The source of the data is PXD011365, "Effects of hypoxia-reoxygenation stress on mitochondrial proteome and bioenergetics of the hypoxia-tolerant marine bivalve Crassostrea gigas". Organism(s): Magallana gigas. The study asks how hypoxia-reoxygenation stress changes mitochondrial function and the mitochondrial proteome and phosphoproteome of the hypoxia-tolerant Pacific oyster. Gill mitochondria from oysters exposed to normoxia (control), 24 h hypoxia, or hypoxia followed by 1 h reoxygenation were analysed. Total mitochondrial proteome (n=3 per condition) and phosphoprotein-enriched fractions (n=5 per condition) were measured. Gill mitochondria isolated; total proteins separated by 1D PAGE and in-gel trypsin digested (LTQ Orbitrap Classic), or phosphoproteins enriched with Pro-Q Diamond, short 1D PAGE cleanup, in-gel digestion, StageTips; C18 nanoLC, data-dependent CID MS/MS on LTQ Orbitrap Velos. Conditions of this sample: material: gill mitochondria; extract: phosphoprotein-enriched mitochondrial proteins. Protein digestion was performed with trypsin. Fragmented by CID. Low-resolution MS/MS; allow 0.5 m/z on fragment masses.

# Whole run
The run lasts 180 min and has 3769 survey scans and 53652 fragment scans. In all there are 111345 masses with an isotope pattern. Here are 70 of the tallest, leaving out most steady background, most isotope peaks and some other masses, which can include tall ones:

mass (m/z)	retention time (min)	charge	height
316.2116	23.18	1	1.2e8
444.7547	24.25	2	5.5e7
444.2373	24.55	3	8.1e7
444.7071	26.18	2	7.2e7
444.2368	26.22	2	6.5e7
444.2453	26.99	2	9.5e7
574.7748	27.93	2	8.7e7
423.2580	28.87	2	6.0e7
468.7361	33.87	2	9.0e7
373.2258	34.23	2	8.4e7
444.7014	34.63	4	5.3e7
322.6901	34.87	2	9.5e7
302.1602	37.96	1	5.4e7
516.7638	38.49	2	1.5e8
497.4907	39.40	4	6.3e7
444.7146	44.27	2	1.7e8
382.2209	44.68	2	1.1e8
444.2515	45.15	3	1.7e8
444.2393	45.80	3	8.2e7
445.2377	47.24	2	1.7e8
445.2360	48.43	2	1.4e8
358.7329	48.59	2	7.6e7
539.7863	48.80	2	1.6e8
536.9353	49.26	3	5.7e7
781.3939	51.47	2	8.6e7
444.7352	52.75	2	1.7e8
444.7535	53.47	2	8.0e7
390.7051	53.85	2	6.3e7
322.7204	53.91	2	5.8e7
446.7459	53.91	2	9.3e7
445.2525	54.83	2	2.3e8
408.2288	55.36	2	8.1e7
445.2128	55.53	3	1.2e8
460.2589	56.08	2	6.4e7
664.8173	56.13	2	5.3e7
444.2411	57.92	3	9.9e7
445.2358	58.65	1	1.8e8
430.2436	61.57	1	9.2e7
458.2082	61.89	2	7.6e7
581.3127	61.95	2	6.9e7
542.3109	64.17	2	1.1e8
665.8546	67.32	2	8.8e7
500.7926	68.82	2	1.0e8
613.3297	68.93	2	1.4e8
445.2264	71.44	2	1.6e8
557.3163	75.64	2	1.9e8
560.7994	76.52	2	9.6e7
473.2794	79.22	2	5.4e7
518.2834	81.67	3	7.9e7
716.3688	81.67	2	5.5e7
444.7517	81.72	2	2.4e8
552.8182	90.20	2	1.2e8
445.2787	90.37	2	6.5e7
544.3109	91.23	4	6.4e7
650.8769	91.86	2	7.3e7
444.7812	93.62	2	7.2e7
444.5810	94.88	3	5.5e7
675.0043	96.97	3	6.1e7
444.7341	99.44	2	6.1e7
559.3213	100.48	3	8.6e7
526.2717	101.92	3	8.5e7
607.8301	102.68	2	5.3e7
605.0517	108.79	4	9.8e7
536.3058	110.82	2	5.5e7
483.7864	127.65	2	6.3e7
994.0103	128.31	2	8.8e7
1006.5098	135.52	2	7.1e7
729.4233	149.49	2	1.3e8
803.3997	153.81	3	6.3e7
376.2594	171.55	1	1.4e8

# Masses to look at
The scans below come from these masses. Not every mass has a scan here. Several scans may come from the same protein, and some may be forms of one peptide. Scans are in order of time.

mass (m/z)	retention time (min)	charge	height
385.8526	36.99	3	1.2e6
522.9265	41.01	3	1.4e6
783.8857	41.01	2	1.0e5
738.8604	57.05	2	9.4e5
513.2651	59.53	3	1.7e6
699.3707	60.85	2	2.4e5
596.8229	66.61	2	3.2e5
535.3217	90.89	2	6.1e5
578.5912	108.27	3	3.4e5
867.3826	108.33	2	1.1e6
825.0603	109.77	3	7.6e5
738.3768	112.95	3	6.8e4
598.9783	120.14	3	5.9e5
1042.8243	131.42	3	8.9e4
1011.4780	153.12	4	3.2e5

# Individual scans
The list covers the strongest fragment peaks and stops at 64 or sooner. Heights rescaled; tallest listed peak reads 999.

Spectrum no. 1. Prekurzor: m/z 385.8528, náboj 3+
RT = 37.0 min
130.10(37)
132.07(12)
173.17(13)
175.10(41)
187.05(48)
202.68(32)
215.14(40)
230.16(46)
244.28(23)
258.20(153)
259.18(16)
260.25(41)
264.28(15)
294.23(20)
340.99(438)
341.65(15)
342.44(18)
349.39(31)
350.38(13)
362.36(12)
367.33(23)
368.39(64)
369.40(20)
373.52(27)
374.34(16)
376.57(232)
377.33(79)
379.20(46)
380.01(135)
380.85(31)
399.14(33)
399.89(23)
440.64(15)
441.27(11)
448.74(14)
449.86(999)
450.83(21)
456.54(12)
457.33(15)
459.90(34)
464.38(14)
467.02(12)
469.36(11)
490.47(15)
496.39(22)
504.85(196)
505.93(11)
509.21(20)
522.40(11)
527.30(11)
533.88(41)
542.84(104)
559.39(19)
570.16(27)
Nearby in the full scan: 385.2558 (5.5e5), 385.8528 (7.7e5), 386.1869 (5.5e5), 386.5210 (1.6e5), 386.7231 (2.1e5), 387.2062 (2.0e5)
Sequence: AWTYDDTRK
Posterior probability: 99%
What each peak is: 230.16 is a2+, 258.20 is b2+, 260.25 is y4++, 340.99 is b3-H2O+, 376.57 is b6++, 380.01 is precursor-H2O+++, 449.86 is y7++, 542.84 is y8++

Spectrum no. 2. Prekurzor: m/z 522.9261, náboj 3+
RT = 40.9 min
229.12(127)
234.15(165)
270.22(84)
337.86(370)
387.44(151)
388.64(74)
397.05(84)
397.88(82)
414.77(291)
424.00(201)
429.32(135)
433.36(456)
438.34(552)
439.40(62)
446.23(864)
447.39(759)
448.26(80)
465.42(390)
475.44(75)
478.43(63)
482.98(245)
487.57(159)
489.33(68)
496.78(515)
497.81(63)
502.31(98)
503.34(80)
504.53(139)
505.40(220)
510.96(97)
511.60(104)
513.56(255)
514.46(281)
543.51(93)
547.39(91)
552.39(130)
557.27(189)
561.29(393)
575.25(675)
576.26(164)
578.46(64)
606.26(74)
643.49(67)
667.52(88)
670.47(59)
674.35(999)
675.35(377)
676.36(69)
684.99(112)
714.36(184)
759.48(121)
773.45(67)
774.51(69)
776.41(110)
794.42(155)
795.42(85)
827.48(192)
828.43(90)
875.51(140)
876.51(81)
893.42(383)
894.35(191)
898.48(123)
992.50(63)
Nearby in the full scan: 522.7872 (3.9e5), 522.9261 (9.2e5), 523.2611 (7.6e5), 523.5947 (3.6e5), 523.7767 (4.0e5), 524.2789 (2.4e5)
Sequence: TPLHEESVVEPDSK
Posterior probability: 99%
What each peak is: 234.15 is y2+, 337.86 is y6++, 387.44 is y7++, 438.34 is b8-H2O++, 446.23 is y4+, 489.33 is y13+++, 496.78 is b9++, 552.39 is b10-H2O++, 557.27 is y5-H2O+, 561.29 is b10++, 575.25 is y5+, 576.26 is y5+ M+1, 578.46 is b5+, 667.52 is b12++, 674.35 is y6+, 675.35 is y6+ M+1, 684.99 is y12++, 773.45 is y7+, 794.42 is b7+, 795.42 is b7+ M+1, 893.42 is b8+, 894.35 is b8+ M+1, 992.50 is b9+

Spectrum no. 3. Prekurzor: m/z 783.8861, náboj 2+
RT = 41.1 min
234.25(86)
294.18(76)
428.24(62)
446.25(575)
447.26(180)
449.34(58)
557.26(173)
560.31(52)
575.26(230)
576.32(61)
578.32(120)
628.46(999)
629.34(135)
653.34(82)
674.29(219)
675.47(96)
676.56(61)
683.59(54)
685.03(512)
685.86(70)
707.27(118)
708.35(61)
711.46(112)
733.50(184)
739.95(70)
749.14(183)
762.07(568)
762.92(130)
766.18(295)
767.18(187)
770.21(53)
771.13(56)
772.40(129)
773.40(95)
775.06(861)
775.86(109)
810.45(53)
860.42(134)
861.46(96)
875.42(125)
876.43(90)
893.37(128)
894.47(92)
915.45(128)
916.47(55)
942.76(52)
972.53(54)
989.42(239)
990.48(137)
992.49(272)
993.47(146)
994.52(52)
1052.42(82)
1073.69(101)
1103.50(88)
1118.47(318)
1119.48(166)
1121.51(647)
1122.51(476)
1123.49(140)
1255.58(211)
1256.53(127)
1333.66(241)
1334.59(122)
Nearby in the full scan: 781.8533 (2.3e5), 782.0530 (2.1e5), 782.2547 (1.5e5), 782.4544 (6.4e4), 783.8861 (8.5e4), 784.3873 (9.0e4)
Same neutral mass as scan 2, at another charge and at about the same time. Shared peaks include scan 2's b8+, b9+, y2+, y4+, y5+, y6+, y7+ and y12++.
Sequence: TPLHEESVVEPDSK
Posterior probability: 99%
What each peak is: 234.25 is y2+, 294.18 is b3-H2O+, 428.24 is y4-H2O+, 446.25 is y4+, 447.26 is y4+ M+1, 449.34 is b4+, 557.26 is y5-H2O+, 560.31 is b5-H2O+, 575.26 is y5+, 576.32 is y5+ M+1, 578.32 is b5+, 628.46 is y11++, 674.29 is y6+, 675.47 is y6+ M+1, 685.03 is y12++, 707.27 is b6+, 708.35 is b6+ M+1, 733.50 is y13++, 773.40 is y7+, 775.06 is precursor-H2O++, 860.42 is y8+, 875.42 is b8-H2O+, 876.43 is b8-H2O+ M+1, 893.37 is b8+, 894.47 is b8+ M+1, 972.53 is y9-NH3+, 989.42 is y9+, 990.48 is y9+ M+1, 992.49 is b9+, 993.47 is b9+ M+1, 1103.50 is b10-H2O+, 1118.47 is y10+, 1119.48 is y10+ M+1, 1121.51 is b10+, 1122.51 is b10+ M+1, 1255.58 is y11+, 1256.53 is y11+ M+1, 1333.66 is b12+, 1334.59 is b12+ M+1

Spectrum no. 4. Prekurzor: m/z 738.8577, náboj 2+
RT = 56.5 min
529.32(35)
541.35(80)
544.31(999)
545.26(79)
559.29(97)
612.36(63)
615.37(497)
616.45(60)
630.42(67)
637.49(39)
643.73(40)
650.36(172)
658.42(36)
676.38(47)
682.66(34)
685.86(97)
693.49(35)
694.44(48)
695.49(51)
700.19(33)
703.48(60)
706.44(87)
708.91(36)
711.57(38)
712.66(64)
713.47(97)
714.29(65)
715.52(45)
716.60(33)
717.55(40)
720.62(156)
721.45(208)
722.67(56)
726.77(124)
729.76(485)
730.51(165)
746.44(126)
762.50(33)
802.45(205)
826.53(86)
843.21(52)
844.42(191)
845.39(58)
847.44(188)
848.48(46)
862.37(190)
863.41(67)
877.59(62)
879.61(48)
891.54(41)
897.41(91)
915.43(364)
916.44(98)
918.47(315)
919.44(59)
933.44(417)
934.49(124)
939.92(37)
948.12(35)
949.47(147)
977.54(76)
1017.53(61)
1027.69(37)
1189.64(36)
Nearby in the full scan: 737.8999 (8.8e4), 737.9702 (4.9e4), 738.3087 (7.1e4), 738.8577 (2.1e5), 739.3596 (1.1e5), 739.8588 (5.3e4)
Sequence: TAADTVATMAPGNTR
Posterior probability: 90%
What each peak is: 541.35 is b6-H2O+, 544.31 is y5+, 545.26 is y5+ M+1, 559.29 is b6+, 612.36 is b7-H2O+, 615.37 is y6+, 616.45 is y6+ M+1, 630.42 is b7+, 713.47 is b8-H2O+, 729.76 is precursor-H2O++, 746.44 is y7+, 844.42 is b9-H2O+, 845.39 is b9-H2O+ M+1, 847.44 is y8+, 848.48 is y8+ M+1, 862.37 is b9+, 863.41 is b9+ M+1, 915.43 is b10-H2O+, 916.44 is b10-H2O+ M+1, 918.47 is y9+, 919.44 is y9+ M+1, 933.44 is b10+, 934.49 is b10+ M+1, 1017.53 is y10+

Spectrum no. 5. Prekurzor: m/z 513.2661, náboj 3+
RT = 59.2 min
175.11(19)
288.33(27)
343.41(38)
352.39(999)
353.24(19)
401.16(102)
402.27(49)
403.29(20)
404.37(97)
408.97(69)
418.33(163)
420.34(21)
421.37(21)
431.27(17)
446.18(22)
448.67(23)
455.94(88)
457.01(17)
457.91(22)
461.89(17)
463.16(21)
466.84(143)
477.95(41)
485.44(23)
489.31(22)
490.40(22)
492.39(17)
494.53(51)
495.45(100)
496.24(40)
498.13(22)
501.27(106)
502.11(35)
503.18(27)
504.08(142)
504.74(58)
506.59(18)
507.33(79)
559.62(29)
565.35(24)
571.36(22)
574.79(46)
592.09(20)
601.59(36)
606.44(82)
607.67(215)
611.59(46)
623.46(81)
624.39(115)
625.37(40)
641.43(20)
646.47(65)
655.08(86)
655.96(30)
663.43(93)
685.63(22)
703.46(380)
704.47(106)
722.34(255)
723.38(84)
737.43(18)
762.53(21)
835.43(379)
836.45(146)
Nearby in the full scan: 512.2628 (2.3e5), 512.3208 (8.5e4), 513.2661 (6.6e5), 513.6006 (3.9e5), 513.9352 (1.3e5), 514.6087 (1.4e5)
Sequence: KFDSEDLPVSTATK
Posterior probability: 90%
What each peak is: 352.39 is y7++, 408.97 is y8++, 418.33 is b7++, 420.34 is y4+, 489.31 is y5-H2O+, 606.44 is y6+, 703.46 is y7+, 704.47 is y7+ M+1, 722.34 is b6+, 723.38 is b6+ M+1, 835.43 is b7+, 836.45 is b7+ M+1

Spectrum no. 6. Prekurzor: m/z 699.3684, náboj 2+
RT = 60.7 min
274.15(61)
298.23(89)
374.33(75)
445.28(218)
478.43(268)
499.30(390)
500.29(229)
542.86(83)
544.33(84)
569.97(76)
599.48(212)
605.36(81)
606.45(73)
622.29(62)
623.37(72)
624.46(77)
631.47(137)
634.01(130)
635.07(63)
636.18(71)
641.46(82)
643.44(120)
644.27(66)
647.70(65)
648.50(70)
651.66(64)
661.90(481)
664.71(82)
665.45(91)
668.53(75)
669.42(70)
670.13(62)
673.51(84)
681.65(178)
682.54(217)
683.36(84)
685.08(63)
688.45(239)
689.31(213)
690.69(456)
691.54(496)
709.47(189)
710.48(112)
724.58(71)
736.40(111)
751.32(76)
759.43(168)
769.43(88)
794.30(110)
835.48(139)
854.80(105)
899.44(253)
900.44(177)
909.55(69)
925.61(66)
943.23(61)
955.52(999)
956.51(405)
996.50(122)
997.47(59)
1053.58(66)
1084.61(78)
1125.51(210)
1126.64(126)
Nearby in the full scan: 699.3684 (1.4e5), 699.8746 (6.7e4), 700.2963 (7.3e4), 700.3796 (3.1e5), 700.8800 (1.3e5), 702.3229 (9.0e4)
Sequence: STGVQTDPIPLNR
Posterior probability: 90%
What each peak is: 445.28 is a5+, 499.30 is y4+, 605.36 is y11++, 690.69 is precursor-H2O++, 709.47 is y6+, 710.48 is y6+ M+1, 769.43 is b8-NH3+, 899.44 is b9+, 900.44 is b9+ M+1, 925.61 is y8+, 996.50 is b10+, 997.47 is b10+ M+1, 1053.58 is y9+

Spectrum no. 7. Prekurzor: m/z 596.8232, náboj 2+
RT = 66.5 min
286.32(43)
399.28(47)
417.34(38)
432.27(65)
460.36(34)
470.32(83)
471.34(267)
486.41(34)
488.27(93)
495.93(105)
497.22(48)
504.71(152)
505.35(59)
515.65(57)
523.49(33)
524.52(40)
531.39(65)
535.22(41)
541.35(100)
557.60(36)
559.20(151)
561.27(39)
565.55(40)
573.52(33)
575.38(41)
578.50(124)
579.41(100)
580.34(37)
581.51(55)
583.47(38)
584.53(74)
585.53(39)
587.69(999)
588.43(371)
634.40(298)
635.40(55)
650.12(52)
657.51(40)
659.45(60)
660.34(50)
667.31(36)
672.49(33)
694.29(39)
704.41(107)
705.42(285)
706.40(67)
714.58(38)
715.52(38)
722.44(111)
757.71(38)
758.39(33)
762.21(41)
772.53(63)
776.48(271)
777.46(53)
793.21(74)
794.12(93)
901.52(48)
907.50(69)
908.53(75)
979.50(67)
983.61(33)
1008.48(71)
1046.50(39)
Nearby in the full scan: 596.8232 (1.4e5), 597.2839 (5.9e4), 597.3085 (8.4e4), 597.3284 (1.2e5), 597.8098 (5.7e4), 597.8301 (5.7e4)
Sequence: LATMAAYPNLK
Posterior probability: 99%
What each peak is: 286.32 is b3+, 399.28 is b4-H2O+, 417.34 is b4+, 470.32 is b5-H2O+, 471.34 is y4+, 488.27 is b5+, 495.93 is y9-H2O++, 504.71 is y9++, 541.35 is b6-H2O+, 559.20 is b6+, 587.69 is precursor-H2O++, 634.40 is y5+, 635.40 is y5+ M+1, 704.41 is b7-H2O+, 705.42 is y6+, 706.40 is y6+ M+1, 722.44 is b7+, 776.48 is y7+, 777.46 is y7+ M+1, 907.50 is y8+, 1008.48 is y9+, 1046.50 is b10+

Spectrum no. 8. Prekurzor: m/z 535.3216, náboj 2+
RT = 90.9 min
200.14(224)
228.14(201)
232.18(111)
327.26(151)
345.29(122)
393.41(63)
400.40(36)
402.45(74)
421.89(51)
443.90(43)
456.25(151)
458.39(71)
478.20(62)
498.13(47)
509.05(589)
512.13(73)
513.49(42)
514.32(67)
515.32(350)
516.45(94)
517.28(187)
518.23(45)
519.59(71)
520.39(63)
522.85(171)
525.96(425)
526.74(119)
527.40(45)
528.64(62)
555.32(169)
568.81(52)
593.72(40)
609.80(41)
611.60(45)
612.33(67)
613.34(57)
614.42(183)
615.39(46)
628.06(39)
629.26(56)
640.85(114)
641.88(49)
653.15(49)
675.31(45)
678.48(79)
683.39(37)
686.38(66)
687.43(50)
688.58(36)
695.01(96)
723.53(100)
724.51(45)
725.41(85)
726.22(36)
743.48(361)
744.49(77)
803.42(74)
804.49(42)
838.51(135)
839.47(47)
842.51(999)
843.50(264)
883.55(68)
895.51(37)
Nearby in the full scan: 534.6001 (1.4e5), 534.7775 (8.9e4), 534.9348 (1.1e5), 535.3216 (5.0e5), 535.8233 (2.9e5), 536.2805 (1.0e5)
Sequence: NIVEVGILGR
Posterior probability: 99%
What each peak is: 200.14 is a2+, 228.14 is b2+, 232.18 is y2+, 327.26 is b3+, 345.29 is y3+, 456.25 is b4+, 458.39 is y4+, 515.32 is y5+, 516.45 is y5+ M+1, 525.96 is precursor-H2O++, 555.32 is b5+, 612.33 is b6+, 614.42 is y6+, 615.39 is y6+ M+1, 725.41 is b7+, 726.22 is b7+ M+1, 743.48 is y7+, 744.49 is y7+ M+1, 838.51 is b8+, 839.47 is b8+ M+1, 842.51 is y8+, 843.50 is y8+ M+1, 895.51 is b9+

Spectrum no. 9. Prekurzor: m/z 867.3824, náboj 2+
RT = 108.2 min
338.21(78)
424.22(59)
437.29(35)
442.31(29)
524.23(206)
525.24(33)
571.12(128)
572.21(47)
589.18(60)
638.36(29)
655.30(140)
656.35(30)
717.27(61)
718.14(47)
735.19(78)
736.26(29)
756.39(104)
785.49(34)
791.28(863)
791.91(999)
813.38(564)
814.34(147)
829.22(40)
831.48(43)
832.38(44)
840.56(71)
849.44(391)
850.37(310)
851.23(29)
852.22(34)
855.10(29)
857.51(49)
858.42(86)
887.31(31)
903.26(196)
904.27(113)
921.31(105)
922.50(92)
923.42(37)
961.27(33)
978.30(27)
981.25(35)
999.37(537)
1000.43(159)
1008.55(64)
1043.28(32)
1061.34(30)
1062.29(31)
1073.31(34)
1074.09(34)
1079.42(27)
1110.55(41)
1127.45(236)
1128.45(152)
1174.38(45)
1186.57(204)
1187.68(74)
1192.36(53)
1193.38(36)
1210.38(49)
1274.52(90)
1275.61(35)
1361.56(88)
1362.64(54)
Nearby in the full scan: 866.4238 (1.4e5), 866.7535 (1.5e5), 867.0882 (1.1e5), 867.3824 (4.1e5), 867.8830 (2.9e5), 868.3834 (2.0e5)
Sequence: ENESFQWGTMSVYR
Posterior probability: 99%
What each peak is: 338.21 is y2+, 437.29 is y3+, 524.23 is y4+, 525.24 is y4+ M+1, 589.18 is b5-H2O+, 655.30 is y5+, 656.35 is y5+ M+1, 717.27 is b6-H2O+, 735.19 is b6+, 736.26 is b6+ M+1, 756.39 is y6+, 813.38 is y7+, 814.34 is y7+ M+1, 858.42 is precursor-H2O++, 903.26 is b7-H2O+, 921.31 is b7+, 961.27 is b8-NH3+, 978.30 is b8+, 999.37 is y8+, 1000.43 is y8+ M+1, 1061.34 is b9-H2O+, 1062.29 is b9-NH3+, 1079.42 is b9+, 1110.55 is y9-NH3+, 1127.45 is y9+, 1128.45 is y9+ M+1, 1192.36 is b10-H2O+, 1210.38 is b10+, 1274.52 is y10+, 1275.61 is y10+ M+1, 1361.56 is y11+, 1362.64 is y11+ M+1

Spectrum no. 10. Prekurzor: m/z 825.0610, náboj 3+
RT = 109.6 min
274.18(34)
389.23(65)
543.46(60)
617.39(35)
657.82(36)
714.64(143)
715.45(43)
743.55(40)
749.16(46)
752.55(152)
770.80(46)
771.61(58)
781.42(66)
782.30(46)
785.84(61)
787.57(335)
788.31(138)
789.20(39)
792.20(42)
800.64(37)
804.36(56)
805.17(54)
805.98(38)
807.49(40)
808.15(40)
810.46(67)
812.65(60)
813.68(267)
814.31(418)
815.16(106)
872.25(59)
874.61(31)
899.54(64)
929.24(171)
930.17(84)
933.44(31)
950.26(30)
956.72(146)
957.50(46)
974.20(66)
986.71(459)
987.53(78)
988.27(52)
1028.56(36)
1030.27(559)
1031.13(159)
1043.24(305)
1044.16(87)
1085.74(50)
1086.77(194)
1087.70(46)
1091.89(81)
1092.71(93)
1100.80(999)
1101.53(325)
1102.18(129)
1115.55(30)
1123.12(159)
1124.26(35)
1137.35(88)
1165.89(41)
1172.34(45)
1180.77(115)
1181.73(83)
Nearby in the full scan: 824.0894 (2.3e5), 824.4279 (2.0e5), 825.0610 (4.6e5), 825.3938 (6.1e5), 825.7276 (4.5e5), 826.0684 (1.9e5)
Sequence: IC[Carbamidomethyl]DLDNDSILNDGEVHQFQLK
Posterior probability: 99%
What each peak is: 274.18 is b2+, 389.23 is b3+, 617.39 is b5+, 657.82 is y11++, 714.64 is y12++ or b13-H2O++, 788.31 is b14++, 800.64 is y6+, 814.31 is y14++, 899.54 is y7+, 929.24 is y16++, 933.44 is b8+, 986.71 is y17++, 1028.56 is y8+, 1043.24 is y18++, 1085.74 is y9+, 1100.80 is y19++, 1180.77 is y20++

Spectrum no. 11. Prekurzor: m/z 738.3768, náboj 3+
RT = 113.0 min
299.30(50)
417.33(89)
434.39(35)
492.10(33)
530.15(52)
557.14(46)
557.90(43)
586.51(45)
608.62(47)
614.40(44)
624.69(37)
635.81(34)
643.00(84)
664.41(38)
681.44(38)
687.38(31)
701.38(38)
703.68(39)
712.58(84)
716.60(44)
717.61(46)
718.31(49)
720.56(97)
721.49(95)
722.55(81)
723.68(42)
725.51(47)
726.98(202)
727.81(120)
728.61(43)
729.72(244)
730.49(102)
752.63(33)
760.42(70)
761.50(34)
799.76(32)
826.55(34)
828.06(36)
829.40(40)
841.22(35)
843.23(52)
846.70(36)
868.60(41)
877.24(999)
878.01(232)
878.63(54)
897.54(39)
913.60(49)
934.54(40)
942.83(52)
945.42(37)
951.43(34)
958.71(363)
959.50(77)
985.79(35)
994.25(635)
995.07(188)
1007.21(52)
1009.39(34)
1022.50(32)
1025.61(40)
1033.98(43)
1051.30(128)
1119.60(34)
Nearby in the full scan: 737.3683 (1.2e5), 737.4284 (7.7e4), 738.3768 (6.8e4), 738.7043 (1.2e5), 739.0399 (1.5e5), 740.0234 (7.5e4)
Sequence: none found

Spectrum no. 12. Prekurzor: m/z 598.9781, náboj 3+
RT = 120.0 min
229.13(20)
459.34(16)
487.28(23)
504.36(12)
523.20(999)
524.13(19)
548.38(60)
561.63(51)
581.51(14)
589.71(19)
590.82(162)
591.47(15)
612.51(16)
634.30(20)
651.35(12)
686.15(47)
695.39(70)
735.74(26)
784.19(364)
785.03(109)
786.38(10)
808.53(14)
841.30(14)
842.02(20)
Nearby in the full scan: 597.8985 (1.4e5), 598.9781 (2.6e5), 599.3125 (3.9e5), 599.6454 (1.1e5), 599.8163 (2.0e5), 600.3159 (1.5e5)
Sequence: IDPVFGTMADFNALRK
Posterior probability: 90%
What each peak is: 229.13 is b2+, 487.28 is y4+, 523.20 is y14+++, 561.63 is y15+++, 686.15 is y12++, 735.74 is y13++, 784.19 is y14++

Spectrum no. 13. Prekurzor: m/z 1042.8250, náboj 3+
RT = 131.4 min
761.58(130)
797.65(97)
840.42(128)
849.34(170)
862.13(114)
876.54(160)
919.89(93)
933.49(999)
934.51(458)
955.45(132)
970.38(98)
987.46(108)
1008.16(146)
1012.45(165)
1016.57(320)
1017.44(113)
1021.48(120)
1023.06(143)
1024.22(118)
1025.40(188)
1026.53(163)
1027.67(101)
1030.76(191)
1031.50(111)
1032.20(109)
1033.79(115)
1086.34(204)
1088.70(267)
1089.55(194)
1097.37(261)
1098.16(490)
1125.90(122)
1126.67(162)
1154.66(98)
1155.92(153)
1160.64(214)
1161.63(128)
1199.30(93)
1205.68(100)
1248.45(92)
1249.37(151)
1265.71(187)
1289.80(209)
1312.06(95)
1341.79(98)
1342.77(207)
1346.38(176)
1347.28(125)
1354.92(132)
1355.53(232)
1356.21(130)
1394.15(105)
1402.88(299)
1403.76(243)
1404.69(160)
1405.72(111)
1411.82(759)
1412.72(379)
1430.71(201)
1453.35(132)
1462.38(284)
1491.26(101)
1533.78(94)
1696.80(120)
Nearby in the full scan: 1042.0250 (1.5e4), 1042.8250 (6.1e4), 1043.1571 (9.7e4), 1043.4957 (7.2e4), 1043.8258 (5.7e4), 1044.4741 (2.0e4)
Sequence: GVDGFHVQN[Deamidated]AQYLYEDENLGDETLITGK
Posterior probability: 80%
Could also be: GVDGFHVQ[Deamidated]NAQYLYEDENLGDETLITGK 10%
What each peak is, taking the likeliest candidate: 761.58 is y7+, 797.65 is b14++, 840.42 is b8+, 862.13 is b15++, 876.54 is y8+, 933.49 is y9+, 934.51 is y9+ M+1, 955.45 is b9+, 1088.70 is b19-H2O++, 1154.66 is b11+, 1160.64 is y11+, 1161.63 is y11+ M+1, 1289.80 is y12+ or b23-H2O++, 1404.69 is y13+, 1405.72 is y13+ M+1, 1411.82 is b25++, 1430.71 is b13+, 1453.35 is b26-H2O++, 1462.38 is b26++, 1533.78 is y14+, 1696.80 is y15+

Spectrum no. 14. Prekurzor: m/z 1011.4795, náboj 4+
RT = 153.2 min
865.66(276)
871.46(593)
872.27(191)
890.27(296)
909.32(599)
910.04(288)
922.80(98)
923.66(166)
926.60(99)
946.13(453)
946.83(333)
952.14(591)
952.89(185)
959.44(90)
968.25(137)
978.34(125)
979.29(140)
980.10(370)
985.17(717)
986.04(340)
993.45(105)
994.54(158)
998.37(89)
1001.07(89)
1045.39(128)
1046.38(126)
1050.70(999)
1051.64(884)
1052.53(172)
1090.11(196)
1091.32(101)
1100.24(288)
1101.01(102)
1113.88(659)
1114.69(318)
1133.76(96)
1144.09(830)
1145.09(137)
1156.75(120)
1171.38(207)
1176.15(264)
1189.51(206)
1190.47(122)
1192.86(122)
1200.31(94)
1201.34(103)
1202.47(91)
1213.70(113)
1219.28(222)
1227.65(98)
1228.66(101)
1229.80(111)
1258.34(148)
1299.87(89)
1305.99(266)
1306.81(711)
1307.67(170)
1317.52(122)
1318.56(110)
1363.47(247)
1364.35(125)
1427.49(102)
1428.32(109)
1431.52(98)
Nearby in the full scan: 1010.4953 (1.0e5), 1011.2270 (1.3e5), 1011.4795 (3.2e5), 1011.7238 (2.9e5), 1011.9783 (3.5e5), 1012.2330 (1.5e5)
Sequence: GDSEEGEWSLVQNPDISVAAIDN[Deamidated]GLAFPYKHPDEWR
Posterior probability: 60%
Could also be: GDSEEGEWSLVQNPDISVAAIDNGLAFPYKHPDEWR picked at isotope +1 10%
What each peak is, taking the likeliest candidate: 871.46 is y23+++, 890.27 is b8+, 952.14 is y25+++, 980.10 is y16++, 985.17 is y26+++, 1113.88 is y29+++, 1144.09 is y20++, 1189.51 is b11+, 1190.47 is b11+ M+1, 1227.65 is y9+, 1258.34 is y22++, 1306.81 is y23++, 1317.52 is b12+, 1318.56 is b12+ M+1, 1431.52 is b13+

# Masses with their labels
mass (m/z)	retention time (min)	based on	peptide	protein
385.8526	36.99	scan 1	AWTYDDTRK	Glycosyl hydrolase family 13 catalytic domain-containing protein (A0A8W8I5U2)
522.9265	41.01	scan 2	TPLHEESVVEPDSK	Glycosyl hydrolase family 13 catalytic domain-containing protein (A0A8W8I5U2)
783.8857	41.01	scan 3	TPLHEESVVEPDSK	Glycosyl hydrolase family 13 catalytic domain-containing protein (A0A8W8I5U2)
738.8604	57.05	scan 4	TAADTVATMAPGNTR	a variant or close relative of DNA topoisomerase 3-alpha (K1QMX0)
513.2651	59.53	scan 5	KFDSEDLPVSTATK	Phosphatidylinositol 4-kinase type 2 (K1PPV5)
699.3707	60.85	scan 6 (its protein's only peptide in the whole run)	STGVQTDPIPLNR	Inverted formin-2 (A0A8W8N004) (rests on one peptide)
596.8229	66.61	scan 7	LATMAAYPNLK	Mitochondrial Rho GTPase (A0A8W8MIS3)
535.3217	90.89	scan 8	NIVEVGILGR	Uncharacterized protein C19orf52 (K1PJ47)
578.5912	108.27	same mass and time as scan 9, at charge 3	ENESFQWGTMSVYR	Glycosyl hydrolase family 13 catalytic domain-containing protein (A0A8W8I5U2)
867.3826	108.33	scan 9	ENESFQWGTMSVYR	Glycosyl hydrolase family 13 catalytic domain-containing protein (A0A8W8I5U2)
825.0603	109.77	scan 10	IC[Carbamidomethyl]DLDNDSILNDGEVHQFQLK	Mitochondrial Rho GTPase (A0A8W8MIS3)
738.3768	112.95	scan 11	no label	-
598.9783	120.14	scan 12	IDPVFGTMADFNALRK	Glycosyl hydrolase family 13 catalytic domain-containing protein (A0A8W8I5U2)
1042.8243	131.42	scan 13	GVDGFHVQN[Deamidated]AQYLYEDENLGDETLITGK (site uncertain)	Glycosyl hydrolase family 13 catalytic domain-containing protein (A0A8W8I5U2)
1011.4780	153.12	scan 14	GDSEEGEWSLVQNPDISVAAIDN[Deamidated]GLAFPYKHPDEWR (uncertain)	Phosphatidylinositol 4-kinase type 2 (K1PPV5), if the peptide is right

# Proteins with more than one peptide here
- Scans 1, 2, 3, 9, 12 and 13: 5 peptides of Glycosyl hydrolase family 13 catalytic domain-containing protein (A0A8W8I5U2, Magallana gigas). These scans cover residues 8-21, 178-193, 256-264, 300-327 and 533-546 of its 622 residues.
- Scans 7 and 10: 2 peptides of Mitochondrial Rho GTPase (A0A8W8MIS3, Magallana gigas). These scans cover residues 197-217 and 573-583 of its 648 residues.